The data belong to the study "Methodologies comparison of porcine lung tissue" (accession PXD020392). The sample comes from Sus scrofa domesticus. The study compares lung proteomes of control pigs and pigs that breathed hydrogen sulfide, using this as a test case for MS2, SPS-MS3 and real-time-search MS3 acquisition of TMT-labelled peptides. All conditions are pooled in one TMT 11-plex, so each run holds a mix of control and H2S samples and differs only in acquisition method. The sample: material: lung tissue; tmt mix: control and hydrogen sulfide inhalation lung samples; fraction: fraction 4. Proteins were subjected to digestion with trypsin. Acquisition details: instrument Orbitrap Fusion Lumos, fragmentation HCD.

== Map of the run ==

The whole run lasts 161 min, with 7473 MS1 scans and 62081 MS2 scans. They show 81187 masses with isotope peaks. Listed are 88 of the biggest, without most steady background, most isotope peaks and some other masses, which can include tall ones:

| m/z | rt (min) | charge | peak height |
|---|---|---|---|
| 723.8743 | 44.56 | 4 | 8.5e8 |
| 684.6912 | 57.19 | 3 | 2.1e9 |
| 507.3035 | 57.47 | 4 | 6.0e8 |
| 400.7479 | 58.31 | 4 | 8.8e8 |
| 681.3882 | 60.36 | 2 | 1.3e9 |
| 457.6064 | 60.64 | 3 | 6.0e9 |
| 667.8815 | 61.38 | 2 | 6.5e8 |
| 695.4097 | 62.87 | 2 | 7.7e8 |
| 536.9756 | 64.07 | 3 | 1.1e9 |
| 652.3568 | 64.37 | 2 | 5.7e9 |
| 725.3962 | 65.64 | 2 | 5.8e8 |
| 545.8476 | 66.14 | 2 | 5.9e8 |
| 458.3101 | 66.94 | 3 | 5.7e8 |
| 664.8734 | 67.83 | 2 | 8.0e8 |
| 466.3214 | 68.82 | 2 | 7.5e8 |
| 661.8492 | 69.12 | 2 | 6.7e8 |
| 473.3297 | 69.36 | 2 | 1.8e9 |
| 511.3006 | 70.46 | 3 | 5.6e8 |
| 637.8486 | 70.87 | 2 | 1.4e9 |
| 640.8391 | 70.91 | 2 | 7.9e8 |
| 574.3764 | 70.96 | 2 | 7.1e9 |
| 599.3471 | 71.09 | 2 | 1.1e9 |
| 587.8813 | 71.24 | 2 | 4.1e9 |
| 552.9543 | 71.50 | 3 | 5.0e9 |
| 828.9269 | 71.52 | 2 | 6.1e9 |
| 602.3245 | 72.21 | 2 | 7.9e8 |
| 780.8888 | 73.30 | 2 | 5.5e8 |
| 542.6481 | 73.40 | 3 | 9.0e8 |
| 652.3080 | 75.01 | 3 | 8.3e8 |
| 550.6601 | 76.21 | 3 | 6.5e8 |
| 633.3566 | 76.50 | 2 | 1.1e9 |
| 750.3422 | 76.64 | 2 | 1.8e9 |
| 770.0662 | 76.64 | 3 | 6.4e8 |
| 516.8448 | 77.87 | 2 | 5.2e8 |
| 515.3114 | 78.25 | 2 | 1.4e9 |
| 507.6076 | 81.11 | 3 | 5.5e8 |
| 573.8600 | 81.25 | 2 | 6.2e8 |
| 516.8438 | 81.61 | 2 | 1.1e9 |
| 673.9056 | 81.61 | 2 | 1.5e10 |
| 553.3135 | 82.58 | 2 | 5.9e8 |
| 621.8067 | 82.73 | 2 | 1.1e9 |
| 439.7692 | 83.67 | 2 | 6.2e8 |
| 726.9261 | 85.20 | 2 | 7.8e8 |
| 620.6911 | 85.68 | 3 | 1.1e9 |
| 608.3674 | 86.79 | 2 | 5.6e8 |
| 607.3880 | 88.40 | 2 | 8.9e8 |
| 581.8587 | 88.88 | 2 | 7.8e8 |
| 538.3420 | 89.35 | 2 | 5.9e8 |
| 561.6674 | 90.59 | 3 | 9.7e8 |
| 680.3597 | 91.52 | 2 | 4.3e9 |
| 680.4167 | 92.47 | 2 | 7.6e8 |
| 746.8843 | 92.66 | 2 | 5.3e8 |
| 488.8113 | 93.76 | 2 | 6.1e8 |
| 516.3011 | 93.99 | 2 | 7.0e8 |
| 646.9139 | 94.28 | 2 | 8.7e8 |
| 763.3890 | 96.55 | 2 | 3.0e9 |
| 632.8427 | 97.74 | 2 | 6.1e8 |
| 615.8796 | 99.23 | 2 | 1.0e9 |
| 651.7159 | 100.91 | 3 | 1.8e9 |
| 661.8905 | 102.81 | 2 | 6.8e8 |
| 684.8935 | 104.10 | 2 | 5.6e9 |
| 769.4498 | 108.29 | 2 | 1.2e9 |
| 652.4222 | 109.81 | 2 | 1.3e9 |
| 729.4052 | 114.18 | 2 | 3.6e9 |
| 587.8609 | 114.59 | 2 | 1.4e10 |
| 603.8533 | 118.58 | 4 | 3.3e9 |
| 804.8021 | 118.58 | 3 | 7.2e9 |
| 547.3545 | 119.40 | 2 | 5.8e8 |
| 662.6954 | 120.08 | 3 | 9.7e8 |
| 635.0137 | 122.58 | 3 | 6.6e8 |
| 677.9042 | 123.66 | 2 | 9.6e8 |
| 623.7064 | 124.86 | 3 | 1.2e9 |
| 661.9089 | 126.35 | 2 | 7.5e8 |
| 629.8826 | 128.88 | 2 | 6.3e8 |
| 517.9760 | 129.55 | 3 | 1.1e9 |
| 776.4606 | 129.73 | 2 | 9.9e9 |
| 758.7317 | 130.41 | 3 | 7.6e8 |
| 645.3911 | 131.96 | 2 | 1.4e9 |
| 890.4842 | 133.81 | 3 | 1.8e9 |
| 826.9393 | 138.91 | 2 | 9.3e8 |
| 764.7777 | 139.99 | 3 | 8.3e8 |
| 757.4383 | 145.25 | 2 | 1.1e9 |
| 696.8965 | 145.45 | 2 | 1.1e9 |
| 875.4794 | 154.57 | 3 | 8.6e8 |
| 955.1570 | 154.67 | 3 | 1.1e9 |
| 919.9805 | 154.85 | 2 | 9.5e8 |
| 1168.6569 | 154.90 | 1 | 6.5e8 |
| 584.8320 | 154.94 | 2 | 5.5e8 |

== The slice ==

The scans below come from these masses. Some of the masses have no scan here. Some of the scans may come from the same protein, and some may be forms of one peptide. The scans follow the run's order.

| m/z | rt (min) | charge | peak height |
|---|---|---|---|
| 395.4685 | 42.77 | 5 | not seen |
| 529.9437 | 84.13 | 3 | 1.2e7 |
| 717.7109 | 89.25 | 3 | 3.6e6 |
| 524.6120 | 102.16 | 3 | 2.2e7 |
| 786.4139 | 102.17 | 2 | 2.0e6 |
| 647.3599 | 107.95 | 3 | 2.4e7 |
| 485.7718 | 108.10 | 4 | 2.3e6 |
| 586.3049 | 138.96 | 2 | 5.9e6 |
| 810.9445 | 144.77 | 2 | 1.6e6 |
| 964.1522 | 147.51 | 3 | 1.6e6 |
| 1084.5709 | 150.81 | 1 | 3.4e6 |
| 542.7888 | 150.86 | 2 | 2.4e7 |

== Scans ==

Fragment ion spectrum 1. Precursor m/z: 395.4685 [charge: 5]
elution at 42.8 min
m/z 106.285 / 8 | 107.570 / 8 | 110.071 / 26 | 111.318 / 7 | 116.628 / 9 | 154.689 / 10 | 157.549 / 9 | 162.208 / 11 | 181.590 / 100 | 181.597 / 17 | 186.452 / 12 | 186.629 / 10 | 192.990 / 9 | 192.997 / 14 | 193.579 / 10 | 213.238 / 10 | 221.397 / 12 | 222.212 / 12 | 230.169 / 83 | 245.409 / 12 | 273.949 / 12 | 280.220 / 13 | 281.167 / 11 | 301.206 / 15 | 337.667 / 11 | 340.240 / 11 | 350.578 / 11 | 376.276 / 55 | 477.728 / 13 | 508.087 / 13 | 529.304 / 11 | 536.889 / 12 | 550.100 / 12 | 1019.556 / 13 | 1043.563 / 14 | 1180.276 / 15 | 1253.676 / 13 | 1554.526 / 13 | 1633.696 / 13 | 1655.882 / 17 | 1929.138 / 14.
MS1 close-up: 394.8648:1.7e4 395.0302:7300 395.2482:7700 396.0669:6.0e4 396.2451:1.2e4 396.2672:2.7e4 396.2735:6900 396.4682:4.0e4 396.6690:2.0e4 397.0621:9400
Peak assignments: no ion series assigned
Ranked matches: no peptide assigned

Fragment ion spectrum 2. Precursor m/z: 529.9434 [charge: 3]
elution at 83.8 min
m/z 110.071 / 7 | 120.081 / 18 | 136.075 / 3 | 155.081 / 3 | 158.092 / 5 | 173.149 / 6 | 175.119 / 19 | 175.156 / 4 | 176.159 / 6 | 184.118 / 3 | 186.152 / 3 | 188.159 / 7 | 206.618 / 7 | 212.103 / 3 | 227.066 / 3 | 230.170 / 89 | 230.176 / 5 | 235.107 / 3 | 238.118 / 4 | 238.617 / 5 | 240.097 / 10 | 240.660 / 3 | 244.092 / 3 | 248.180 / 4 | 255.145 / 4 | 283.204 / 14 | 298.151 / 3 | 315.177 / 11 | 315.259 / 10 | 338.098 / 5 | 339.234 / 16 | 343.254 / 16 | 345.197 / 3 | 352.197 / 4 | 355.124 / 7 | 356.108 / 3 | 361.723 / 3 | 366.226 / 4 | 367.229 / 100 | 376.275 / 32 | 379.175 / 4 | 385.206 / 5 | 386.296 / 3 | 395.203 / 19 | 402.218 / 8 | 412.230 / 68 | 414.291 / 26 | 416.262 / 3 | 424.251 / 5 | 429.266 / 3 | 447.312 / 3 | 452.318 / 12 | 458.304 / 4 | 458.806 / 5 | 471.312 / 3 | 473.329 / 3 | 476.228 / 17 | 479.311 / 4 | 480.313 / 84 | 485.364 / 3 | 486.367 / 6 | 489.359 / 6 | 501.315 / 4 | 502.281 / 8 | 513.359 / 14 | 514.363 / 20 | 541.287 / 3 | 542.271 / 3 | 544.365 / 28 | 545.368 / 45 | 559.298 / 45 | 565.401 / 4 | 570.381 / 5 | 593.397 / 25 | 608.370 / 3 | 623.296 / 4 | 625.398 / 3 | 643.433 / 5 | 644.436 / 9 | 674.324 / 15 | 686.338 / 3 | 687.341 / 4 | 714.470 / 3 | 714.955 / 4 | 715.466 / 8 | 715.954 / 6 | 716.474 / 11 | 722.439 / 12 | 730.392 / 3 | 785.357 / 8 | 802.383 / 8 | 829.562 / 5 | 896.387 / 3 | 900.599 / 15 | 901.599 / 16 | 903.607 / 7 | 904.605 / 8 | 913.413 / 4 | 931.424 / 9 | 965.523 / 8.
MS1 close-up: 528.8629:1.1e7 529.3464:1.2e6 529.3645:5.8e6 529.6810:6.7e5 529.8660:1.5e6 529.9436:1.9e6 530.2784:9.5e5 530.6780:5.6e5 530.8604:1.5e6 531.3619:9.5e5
Peak assignments:
175.119  y_1
379.175  y_3
476.228  y_4
238.617  y_4²⁺
623.296  y_5
367.229  b_1
184.118  b_1²⁺
480.313  b_2
240.660  b_2²⁺
593.397  b_3
722.439  b_4
361.723  b_4²⁺
965.523  b_6
158.092  y_1-NH3
315.177  y_3-CH4SO
412.230  y_4-CH4SO
206.618  y_4-CH4SO²⁺
559.298  y_5-CH4SO
674.324  y_6-CH4SO
802.383  y_7-CH4SO
931.424  y_8-CH4SO
339.234  a_1
452.318  a_2
565.401  a_3
110.071  immonium H
120.081  immonium F
230.170  tag ion
Ranked matches:
- (+229.16)-HLIEQDFPGM(+15.99)R: 0.99
Source protein: EH domain-containing protein 1 (EHD1, A0A4X1V6R3)

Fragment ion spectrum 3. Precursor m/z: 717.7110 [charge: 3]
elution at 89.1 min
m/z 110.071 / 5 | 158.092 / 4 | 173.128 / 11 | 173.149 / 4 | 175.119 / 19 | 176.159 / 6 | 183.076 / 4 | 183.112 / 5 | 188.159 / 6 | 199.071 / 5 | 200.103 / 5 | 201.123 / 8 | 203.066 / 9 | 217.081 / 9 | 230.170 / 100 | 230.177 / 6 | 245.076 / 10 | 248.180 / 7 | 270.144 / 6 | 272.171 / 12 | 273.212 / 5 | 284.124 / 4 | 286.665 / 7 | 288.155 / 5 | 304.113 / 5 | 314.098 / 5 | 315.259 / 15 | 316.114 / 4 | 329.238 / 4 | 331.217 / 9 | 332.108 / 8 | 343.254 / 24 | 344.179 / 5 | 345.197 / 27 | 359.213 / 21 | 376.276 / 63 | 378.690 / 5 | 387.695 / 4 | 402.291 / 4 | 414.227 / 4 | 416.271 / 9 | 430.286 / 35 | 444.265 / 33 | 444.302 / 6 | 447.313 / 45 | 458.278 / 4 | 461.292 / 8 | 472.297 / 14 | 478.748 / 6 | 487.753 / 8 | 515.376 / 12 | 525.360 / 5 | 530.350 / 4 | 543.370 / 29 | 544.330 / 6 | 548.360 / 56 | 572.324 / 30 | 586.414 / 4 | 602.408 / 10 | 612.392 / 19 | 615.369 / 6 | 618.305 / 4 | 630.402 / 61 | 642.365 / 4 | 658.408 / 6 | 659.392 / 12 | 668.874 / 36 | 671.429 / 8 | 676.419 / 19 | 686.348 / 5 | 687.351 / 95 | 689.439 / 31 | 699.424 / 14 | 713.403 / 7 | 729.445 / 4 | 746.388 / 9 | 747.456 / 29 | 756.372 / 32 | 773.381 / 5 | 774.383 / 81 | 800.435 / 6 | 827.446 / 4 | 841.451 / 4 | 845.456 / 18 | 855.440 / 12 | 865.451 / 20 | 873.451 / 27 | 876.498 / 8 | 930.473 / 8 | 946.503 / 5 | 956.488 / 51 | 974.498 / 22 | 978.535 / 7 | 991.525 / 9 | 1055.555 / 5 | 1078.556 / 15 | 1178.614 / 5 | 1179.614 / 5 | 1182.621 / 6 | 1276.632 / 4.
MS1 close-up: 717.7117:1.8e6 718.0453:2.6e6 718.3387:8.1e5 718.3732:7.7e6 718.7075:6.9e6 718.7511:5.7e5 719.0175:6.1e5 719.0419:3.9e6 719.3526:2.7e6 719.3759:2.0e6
Peak assignments:
376.276  y_1
447.313  y_2
548.360  y_3
676.419  y_4
747.456  y_5
876.498  y_6
991.525  y_7
1078.556  y_8
345.197  b_1
444.265  b_2
572.324  b_3
687.351  b_4
774.383  b_5
873.451  b_6
974.498  b_7
430.286  y_2-NH3
530.350  y_3-H2O
658.408  y_4-H2O
659.392  y_4-NH3
729.445  y_5-H2O
487.753  y_7-NH3²⁺
756.372  b_5-H2O
855.440  b_6-H2O
956.488  b_7-H2O
1055.555  b_8-H2O
416.271  a_2
544.330  a_3
746.388  a_5
845.456  a_6
946.503  a_7
173.128  int. VT-CO
183.112  int. VT-H2O
200.103  int. AQ
201.123  int. VT
203.066  int. DS
217.081  int. N(+0.98)E-CO
245.076  int. N(+0.98)E
270.144  int. SVT-H2O
288.155  int. SVT
314.098  int. SN(+0.98)E-H2O
316.114  int. N(+0.98)EA
332.108  int. SN(+0.98)E
230.170  tag ion
Ranked matches:
- (+229.16)-DVQDSVTVSN(+0.98)EAQTAK(+229.16): 0.99
Source protein: F-actin-capping protein subunit alpha-1 (CAPZA1, A0PFK5)

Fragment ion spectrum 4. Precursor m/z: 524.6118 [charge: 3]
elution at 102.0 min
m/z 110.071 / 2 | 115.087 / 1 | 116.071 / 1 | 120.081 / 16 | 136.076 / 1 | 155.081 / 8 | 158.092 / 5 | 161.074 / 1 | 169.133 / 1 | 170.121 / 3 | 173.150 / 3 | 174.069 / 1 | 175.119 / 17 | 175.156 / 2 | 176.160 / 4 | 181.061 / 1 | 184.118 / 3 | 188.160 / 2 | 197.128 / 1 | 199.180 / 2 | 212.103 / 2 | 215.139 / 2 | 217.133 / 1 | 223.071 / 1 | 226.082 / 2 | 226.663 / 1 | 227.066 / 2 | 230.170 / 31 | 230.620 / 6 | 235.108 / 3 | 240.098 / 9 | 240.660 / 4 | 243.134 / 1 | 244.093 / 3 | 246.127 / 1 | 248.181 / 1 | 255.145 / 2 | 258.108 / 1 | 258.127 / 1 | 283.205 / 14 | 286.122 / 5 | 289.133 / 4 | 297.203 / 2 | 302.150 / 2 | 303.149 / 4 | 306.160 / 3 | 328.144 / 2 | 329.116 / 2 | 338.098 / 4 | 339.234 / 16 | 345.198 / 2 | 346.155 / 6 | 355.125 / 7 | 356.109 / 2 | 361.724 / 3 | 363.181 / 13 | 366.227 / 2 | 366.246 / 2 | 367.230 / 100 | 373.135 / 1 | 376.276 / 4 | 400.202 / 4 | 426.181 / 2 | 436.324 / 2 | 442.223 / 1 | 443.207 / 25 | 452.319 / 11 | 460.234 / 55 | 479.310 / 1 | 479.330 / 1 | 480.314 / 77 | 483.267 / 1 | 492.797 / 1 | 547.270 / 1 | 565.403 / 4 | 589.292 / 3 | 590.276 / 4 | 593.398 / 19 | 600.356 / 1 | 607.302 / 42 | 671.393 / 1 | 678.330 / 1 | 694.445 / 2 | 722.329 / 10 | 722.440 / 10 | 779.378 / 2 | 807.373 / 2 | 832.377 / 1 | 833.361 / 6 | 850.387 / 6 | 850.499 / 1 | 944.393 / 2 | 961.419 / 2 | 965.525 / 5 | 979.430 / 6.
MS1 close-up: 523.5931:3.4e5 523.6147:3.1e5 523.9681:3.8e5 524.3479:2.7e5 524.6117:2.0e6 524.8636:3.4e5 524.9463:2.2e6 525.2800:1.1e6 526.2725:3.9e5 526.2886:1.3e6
Compared with scan 2, this peptide measures about 15.99 Da lighter. Recurring here: that scan's b_1²⁺, b_2, b_2²⁺, b_3, b_4, b_4²⁺, b_6 and y_1. Moved by the same mass, divided by the ion's charge: that scan's y_3 to 363.181, y_4 to 460.234, y_4²⁺ to 230.620, y_5 to 607.302.
Peak assignments:
175.119  y_1
306.160  y_2
363.181  y_3
460.234  y_4
230.620  y_4²⁺
607.302  y_5
722.329  y_6
850.387  y_7
979.430  y_8
367.230  b_1
184.118  b_1²⁺
480.314  b_2
240.660  b_2²⁺
593.398  b_3
297.203  b_3²⁺
722.440  b_4
361.724  b_4²⁺
850.499  b_5
965.525  b_6
483.267  b_6²⁺
158.092  y_1-NH3
289.133  y_2-NH3
346.155  y_3-NH3
442.223  y_4-H2O
443.207  y_4-NH3
590.276  y_5-NH3
832.377  y_7-H2O
833.361  y_7-NH3
961.419  y_8-H2O
339.234  a_1
452.319  a_2
565.403  a_3
694.445  a_4
155.081  int. PG
215.139  int. IE-CO
240.098  int. EQ-H2O
243.134  int. IE
244.093  int. QD
258.108  int. EQ
286.122  int. PGM
302.150  int. FPG
355.125  int. EQD-H2O
373.135  int. EQD
110.071  immonium H
120.081  immonium F
230.170  tag ion
Ranked matches:
- (+229.16)-HLIEQDFPGMR: 0.99
Source protein: EH domain-containing protein 1 (EHD1, A0A4X1V6R3)

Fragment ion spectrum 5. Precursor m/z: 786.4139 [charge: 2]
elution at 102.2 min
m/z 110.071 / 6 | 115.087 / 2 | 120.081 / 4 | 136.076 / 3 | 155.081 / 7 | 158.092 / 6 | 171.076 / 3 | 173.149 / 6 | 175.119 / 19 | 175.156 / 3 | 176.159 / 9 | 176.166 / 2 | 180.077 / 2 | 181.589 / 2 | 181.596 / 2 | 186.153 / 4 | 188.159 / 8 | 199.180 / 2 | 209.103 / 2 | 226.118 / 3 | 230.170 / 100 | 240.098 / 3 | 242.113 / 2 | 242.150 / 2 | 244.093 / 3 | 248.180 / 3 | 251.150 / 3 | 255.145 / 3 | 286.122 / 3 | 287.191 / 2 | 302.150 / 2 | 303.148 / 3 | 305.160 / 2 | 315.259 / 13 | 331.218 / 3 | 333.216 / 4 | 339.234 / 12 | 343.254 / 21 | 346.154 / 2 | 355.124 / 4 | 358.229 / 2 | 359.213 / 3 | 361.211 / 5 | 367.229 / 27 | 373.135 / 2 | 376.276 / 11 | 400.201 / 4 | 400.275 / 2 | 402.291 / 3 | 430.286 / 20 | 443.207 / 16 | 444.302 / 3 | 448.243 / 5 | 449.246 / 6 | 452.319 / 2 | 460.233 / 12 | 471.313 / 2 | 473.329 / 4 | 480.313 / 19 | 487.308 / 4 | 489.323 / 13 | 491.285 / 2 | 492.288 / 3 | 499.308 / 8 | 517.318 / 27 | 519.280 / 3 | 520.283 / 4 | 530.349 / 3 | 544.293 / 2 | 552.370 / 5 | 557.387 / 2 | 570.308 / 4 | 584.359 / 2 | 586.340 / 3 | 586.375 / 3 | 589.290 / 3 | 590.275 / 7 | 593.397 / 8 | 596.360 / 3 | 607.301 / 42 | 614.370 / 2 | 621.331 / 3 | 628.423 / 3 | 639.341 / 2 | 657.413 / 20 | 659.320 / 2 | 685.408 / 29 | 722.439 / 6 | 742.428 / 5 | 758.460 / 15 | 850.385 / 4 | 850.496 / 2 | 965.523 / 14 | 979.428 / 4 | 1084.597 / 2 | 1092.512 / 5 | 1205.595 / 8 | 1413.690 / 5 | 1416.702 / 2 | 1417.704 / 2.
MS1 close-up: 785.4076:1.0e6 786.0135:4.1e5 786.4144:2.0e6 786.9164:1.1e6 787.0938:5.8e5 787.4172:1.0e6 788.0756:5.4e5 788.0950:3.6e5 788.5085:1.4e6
Same neutral mass as scan 4, at another charge and at about the same time. Recurring here: scan 4's b_4, b_5, b_6, y_1, y_4, y_5, y_7 and y_8.
Peak assignments:
175.119  y_1
460.233  y_4
607.301  y_5
850.385  y_7
979.428  y_8
1092.512  y_9
1205.595  y_10
367.229  b_1
480.313  b_2
593.397  b_3
722.439  b_4
850.496  b_5
965.523  b_6
158.092  y_1-NH3
346.154  y_3-NH3
443.207  y_4-NH3
590.275  y_5-NH3
339.234  a_1
452.319  a_2
286.122  int. PGM
302.150  int. FPG
355.124  int. EQD-H2O
373.135  int. EQD
110.071  immonium H
120.081  immonium F
230.170  tag ion
Ranked matches:
- (+229.16)-HLIEQDFPGMR: 0.99
Source protein: EH domain-containing protein 1 (EHD1, A0A4X1V6R3)

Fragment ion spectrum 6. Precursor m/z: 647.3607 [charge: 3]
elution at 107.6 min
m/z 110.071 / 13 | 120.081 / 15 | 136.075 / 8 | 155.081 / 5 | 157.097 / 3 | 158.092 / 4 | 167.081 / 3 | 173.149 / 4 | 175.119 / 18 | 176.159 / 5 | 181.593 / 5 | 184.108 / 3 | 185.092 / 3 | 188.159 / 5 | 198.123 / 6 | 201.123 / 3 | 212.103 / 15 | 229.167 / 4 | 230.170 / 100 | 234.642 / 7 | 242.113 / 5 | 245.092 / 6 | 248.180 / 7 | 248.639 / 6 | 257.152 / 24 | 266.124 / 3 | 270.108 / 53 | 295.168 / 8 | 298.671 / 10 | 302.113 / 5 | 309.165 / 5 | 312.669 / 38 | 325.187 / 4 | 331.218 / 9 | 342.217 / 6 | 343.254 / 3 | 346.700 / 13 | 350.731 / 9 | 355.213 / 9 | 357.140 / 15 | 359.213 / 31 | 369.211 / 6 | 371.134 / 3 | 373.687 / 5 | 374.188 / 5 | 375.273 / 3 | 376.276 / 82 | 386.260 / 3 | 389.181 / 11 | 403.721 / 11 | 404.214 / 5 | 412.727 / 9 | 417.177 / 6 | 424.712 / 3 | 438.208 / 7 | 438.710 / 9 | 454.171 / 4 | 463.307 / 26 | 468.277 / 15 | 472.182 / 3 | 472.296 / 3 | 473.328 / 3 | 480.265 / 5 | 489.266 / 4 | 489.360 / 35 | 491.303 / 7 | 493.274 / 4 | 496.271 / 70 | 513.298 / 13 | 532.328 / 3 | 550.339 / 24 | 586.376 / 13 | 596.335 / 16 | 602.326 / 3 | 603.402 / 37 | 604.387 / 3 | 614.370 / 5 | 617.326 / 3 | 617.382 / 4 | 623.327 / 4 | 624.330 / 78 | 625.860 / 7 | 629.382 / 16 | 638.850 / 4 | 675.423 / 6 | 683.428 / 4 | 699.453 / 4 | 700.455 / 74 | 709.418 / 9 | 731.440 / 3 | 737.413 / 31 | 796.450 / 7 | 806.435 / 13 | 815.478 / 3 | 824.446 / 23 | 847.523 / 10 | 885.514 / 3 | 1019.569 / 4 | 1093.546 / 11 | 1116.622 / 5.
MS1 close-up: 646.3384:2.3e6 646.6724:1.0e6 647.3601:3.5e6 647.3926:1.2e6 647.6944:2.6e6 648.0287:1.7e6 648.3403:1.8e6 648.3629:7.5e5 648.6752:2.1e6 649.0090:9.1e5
Peak assignments:
376.276  y_1
489.360  y_2
603.402  y_3
700.455  y_4
350.731  y_4²⁺
847.523  y_5
1019.569  y_7
1116.622  y_8
602.326  y_9²⁺
359.213  b_1
496.271  b_2
248.639  b_2²⁺
624.330  b_3
312.669  b_3²⁺
737.413  b_4
369.211  b_4²⁺
824.446  b_5
412.727  b_5²⁺
1093.546  b_8
586.376  y_3-NH3
683.428  y_4-NH3
342.217  y_4-NH3²⁺
806.435  b_5-H2O
403.721  b_5-H2O²⁺
404.214  b_5-NH3²⁺
331.218  a_1
468.277  a_2
596.335  a_3
709.418  a_4
796.450  a_5
155.081  int. PG
157.097  int. SP-CO
167.081  int. SP-H2O
184.108  int. PN-CO
185.092  int. SP
201.123  int. IS
212.103  int. PN
242.113  int. SPG
266.124  int. HQ
270.108  int. PGD
325.187  int. PNL
357.140  int. SPGD
417.177  int. PGDF
110.071  immonium H
120.081  immonium F
230.170  tag ion
Ranked matches:
- (+229.16)-EHQISPGDFPNLK(+229.16): 0.99
Source protein: a variant or close relative of EH domain-containing protein 1 (EHD1, A0A4X1V6R3)

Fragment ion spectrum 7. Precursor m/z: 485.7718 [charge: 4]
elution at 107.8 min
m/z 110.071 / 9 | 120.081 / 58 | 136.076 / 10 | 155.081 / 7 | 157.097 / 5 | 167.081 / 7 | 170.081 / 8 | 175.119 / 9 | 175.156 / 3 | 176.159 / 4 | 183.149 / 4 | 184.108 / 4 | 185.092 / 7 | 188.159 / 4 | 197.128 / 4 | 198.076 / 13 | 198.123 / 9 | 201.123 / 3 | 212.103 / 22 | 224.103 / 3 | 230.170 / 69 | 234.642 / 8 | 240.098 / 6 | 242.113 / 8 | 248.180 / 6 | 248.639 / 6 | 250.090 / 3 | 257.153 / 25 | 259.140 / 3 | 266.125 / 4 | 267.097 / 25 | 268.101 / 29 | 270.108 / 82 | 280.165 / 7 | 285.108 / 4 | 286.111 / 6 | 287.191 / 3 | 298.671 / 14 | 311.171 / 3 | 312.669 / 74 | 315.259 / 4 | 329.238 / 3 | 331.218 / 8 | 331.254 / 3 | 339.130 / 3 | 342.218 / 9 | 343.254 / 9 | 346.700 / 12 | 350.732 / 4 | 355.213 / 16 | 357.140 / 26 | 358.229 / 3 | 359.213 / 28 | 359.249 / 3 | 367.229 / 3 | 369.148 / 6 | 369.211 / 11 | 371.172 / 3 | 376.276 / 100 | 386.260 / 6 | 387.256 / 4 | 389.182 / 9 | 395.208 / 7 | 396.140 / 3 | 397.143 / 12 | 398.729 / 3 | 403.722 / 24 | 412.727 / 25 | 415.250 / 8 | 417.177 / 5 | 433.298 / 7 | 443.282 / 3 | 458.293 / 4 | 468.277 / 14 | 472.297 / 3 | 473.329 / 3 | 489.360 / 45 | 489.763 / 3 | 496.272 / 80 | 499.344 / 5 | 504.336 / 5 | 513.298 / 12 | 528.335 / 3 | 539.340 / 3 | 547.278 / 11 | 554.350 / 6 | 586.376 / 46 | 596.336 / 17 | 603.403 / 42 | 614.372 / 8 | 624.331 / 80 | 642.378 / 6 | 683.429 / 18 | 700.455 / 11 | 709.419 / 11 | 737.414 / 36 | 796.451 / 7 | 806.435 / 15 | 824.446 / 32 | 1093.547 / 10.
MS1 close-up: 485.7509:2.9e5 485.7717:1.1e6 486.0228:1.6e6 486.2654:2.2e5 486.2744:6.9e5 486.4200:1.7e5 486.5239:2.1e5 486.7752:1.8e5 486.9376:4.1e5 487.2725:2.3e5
Same neutral mass as scan 6, at another charge and at about the same time. Recurring here: that scan's b_5, b_5²⁺, b_8, y_1, y_2, y_3, y_4 and y_4²⁺.
Peak assignments:
376.276  y_1
489.360  y_2
603.403  y_3
700.455  y_4
350.732  y_4²⁺
359.213  b_1
496.272  b_2
248.639  b_2²⁺
624.331  b_3
312.669  b_3²⁺
737.414  b_4
369.211  b_4²⁺
824.446  b_5
412.727  b_5²⁺
489.763  b_7²⁺
1093.547  b_8
547.278  b_8²⁺
359.249  y_1-NH3
586.376  y_3-NH3
683.429  y_4-NH3
342.218  y_4-NH3²⁺
806.435  b_5-H2O
403.722  b_5-H2O²⁺
331.218  a_1
468.277  a_2
596.336  a_3
709.419  a_4
796.451  a_5
155.081  int. PG
157.097  int. SP-CO
167.081  int. SP-H2O
184.108  int. PN-CO
185.092  int. SP
201.123  int. IS
212.103  int. PN
224.103  int. SPG-H2O
242.113  int. SPG
266.125  int. HQ
270.108  int. PGD
357.140  int. SPGD
417.177  int. PGDF
110.071  immonium H
120.081  immonium F
230.170  tag ion
Ranked matches:
- (+229.16)-EHQISPGDFPNLK(+229.16): 0.99
Source protein: a variant or close relative of EH domain-containing protein 1 (EHD1, A0A4X1V6R3)

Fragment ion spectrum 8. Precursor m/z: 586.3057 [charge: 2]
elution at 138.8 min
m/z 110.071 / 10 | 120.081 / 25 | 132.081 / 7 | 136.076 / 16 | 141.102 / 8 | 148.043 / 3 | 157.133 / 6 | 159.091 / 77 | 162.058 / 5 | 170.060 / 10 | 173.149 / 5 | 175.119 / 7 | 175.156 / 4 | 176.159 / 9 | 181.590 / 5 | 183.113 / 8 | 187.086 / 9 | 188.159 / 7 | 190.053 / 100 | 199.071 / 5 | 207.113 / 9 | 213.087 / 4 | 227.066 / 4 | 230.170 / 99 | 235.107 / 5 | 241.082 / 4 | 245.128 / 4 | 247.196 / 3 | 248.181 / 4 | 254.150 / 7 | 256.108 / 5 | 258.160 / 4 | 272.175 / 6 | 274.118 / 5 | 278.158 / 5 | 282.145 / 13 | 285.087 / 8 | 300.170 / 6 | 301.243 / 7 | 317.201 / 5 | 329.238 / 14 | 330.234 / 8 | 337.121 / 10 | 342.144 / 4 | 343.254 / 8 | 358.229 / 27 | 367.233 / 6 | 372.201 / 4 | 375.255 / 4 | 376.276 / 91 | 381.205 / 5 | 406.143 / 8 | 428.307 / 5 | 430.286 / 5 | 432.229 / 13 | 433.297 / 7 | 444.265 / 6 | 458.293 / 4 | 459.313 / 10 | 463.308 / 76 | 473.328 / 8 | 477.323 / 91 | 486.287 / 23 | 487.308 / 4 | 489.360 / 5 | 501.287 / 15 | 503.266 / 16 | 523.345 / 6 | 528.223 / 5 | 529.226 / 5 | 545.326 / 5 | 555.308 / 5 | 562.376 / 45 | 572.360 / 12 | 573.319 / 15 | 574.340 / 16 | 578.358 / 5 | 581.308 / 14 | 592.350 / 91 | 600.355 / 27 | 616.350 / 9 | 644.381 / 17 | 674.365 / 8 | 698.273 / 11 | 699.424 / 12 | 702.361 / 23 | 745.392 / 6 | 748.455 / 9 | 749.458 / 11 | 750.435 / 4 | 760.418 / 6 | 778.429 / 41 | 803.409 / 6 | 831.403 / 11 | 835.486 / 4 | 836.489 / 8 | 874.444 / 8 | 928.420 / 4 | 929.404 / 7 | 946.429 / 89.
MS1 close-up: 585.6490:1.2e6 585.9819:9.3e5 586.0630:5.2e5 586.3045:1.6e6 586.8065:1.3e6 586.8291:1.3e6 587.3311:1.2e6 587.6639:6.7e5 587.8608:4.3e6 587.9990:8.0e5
Peak assignments:
376.276  y_1
463.308  y_2
562.376  y_3
748.455  y_4
835.486  y_5
190.053  b_1
337.121  b_2
406.143  b_3-H2O
162.058  a_1
120.081  immonium F
159.091  immonium W
230.170  tag ion
Ranked matches:
- (+42.01)-M(+15.99)FSWVSK(+229.16): 0.99
Source protein: EH domain-containing protein 1 (EHD1, A0A4X1V6R3)

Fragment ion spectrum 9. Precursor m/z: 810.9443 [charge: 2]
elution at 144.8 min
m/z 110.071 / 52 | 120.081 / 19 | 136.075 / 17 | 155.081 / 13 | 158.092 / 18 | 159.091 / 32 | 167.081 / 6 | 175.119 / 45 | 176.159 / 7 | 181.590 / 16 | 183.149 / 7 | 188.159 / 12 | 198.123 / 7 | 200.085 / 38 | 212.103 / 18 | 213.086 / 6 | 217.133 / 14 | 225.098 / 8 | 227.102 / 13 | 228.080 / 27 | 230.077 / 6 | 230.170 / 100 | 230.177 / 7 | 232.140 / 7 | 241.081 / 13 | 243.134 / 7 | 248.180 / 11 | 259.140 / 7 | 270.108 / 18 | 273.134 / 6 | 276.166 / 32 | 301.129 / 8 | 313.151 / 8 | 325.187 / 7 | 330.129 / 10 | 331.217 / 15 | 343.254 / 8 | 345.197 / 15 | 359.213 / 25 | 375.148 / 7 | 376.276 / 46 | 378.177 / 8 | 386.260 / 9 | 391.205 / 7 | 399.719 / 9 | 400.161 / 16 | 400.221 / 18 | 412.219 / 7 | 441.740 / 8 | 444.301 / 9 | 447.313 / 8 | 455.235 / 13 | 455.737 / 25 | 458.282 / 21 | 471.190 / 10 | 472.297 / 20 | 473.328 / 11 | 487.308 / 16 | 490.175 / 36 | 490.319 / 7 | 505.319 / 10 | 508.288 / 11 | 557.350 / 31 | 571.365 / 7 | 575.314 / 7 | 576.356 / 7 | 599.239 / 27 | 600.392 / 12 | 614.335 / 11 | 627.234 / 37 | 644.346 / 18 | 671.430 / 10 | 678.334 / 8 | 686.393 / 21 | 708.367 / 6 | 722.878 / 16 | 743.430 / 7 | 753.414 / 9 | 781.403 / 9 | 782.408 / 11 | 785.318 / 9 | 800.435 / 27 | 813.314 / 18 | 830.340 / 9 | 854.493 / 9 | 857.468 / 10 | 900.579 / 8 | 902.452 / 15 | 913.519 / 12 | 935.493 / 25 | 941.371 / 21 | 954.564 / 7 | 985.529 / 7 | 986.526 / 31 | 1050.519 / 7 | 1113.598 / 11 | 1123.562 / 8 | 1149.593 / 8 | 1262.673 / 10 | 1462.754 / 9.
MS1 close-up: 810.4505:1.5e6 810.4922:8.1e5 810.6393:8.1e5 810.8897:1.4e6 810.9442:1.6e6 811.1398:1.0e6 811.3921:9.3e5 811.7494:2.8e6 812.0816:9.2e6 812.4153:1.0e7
Peak assignments:
175.119  y_1
232.140  y_2
508.288  y_4
708.367  y_6
935.493  y_8
1050.519  y_9
1149.593  y_10
1262.673  y_11
359.213  b_1
472.297  b_2
571.365  b_3
686.393  b_4
800.435  b_5
913.519  b_6
1113.598  b_8
158.092  y_1-NH3
378.177  y_3-NH3
331.217  a_1
444.301  a_2
136.075  immonium Y
230.170  tag ion
Ranked matches:
- (+229.16)-ELVN(+0.98)NLAEIYGR: 0.99
Source protein: a variant or close relative of EH domain-containing protein 1 (EHD1, A0A4X1V6R3)

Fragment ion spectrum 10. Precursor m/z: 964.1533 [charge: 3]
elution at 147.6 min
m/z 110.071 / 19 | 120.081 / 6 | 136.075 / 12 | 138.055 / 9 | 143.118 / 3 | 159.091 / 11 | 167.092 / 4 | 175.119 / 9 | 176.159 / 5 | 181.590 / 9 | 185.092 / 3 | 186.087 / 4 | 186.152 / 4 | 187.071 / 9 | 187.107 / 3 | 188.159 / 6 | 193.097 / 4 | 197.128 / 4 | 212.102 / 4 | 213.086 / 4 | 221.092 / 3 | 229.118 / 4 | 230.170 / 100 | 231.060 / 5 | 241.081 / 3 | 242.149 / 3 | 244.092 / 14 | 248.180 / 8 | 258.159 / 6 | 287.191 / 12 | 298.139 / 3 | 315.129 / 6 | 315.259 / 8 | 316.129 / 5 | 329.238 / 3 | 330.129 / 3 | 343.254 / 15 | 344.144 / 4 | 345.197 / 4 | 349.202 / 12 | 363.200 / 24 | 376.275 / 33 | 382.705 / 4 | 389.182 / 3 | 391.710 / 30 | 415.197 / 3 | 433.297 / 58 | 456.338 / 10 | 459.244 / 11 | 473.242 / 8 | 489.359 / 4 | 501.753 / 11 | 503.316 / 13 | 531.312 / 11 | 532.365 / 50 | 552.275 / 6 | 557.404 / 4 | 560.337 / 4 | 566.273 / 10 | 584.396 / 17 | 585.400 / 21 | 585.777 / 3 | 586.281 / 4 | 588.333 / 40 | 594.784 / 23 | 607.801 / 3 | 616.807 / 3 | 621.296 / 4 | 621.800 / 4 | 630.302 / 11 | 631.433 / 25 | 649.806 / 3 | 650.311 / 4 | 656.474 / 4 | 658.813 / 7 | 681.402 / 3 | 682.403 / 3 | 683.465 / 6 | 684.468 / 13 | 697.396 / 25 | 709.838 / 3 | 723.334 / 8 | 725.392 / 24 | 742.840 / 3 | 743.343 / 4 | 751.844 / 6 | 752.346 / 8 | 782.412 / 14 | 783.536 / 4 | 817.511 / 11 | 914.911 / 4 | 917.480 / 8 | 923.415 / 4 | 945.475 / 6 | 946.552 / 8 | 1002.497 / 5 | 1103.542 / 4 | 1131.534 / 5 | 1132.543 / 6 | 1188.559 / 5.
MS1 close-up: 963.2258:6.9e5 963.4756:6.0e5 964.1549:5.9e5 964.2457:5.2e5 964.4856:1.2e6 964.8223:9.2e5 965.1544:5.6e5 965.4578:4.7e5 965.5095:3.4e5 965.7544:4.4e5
Peak assignments:
376.275  y_1
433.297  y_2
532.365  y_3
631.433  y_4
817.511  y_5
946.552  y_6
287.191  b_1
531.312  b_3
588.333  b_4
725.392  b_5
363.200  b_5²⁺
782.412  b_6
391.710  b_6²⁺
945.475  b_7
473.242  b_7²⁺
1002.497  b_8
501.753  b_8²⁺
1131.534  b_9
566.273  b_9²⁺
1188.559  b_10
594.784  b_10²⁺
630.302  b_11²⁺
658.813  b_12²⁺
723.334  b_13²⁺
751.844  b_14²⁺
923.415  b_17²⁺
382.705  b_6-H2O²⁺
585.777  b_10-H2O²⁺
621.296  b_11-H2O²⁺
649.806  b_12-H2O²⁺
742.840  b_14-H2O²⁺
503.316  a_3
560.337  a_4
697.396  a_5
917.480  a_7
1103.542  a_9
186.087  int. GAG
187.071  int. GE
193.097  int. GY-CO
221.092  int. GY
229.118  int. ID
231.060  int. DD
244.092  int. GEG
315.129  int. GEGA
316.129  int. EW
330.129  int. DDV
344.144  int. IDD
415.197  int. VEW
110.071  immonium H
120.081  immonium F
136.075  immonium Y
159.091  immonium W
230.170  tag ion
586.281  b_10-H2O²⁺ isotope
621.800  b_11-H2O²⁺ isotope
650.311  b_12-H2O²⁺ isotope
743.343  b_14-H2O²⁺ isotope
752.346  b_14²⁺ isotope
1132.543  b_9 isotope
Ranked matches:
- (+229.16)-GPFGHGYGEGAGEGIDDVEWVVGK(+229.16): 0.99
Source protein: EH domain-containing protein 1 (EHD1, A0A4X1V6R3)

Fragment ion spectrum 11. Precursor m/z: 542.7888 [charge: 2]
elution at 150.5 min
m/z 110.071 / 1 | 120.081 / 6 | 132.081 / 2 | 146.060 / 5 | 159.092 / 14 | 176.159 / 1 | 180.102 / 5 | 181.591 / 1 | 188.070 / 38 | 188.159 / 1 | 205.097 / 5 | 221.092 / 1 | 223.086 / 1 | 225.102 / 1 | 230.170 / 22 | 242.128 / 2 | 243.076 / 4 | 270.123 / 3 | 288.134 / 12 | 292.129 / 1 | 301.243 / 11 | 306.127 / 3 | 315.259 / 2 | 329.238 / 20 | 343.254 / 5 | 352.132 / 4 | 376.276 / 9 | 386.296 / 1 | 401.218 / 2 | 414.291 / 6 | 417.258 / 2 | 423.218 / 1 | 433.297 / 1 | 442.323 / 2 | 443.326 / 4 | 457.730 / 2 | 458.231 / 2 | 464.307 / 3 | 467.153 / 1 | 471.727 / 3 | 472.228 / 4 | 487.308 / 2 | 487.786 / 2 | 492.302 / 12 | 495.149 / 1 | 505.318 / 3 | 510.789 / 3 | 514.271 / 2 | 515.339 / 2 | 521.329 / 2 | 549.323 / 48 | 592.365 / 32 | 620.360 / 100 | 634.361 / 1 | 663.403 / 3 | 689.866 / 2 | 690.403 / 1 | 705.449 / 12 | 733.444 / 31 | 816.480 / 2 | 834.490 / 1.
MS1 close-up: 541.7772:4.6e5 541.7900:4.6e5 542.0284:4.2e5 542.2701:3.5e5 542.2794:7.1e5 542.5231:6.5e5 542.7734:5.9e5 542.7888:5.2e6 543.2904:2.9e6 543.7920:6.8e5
Peak assignments:
205.097  y_1
352.132  y_2
329.238  b_1
492.302  b_2
549.323  b_3
620.360  b_4
733.444  b_5
288.134  y_2-CH4SO
401.218  y_3-CH4SO
816.480  b_6-CH4SO
301.243  a_1
464.307  a_2
521.329  a_3
592.365  a_4
705.449  a_5
510.789  p-CH4SO²⁺
221.092  int. YG
292.129  int. YGA
159.092  immonium W
230.170  tag ion
Ranked matches:
- (+229.16)-VYGALM(+15.99)W: 0.99
Source protein: EH domain-containing protein 1 (EHD1, A0A4X1V6R3)

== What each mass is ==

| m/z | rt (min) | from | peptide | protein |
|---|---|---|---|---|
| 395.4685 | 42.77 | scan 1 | unknown | - |
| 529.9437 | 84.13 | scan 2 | (+229.16)-HLIEQDFPGM(+15.99)R | EHD1 |
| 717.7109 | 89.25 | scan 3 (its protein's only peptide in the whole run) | (+229.16)-DVQDSVTVSN(+0.98)EAQTAK(+229.16) | CAPZA1 (rests on one peptide) |
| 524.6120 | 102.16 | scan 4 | (+229.16)-HLIEQDFPGMR | EHD1 |
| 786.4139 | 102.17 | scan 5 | (+229.16)-HLIEQDFPGMR | EHD1 |
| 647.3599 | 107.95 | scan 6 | (+229.16)-EHQISPGDFPNLK(+229.16) | a variant or close relative of EHD1 |
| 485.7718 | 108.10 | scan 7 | (+229.16)-EHQISPGDFPNLK(+229.16) | a variant or close relative of EHD1 |
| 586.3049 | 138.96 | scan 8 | (+42.01)-M(+15.99)FSWVSK(+229.16) | EHD1 |
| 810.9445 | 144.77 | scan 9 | (+229.16)-ELVN(+0.98)NLAEIYGR | a variant or close relative of EHD1 |
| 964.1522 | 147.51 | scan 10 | (+229.16)-GPFGHGYGEGAGEGIDDVEWVVGK(+229.16) | EHD1 |
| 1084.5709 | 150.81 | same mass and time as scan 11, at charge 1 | (+229.16)-VYGALM(+15.99)W | EHD1 |
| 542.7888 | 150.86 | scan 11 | (+229.16)-VYGALM(+15.99)W | EHD1 |

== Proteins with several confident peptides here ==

- Scans 2, 4, 5, 6, 7, 8, 9, 10 and 11: 6 peptides of EH domain-containing protein 1 (EHD1, A0A4X1V6R3) or of its close relatives.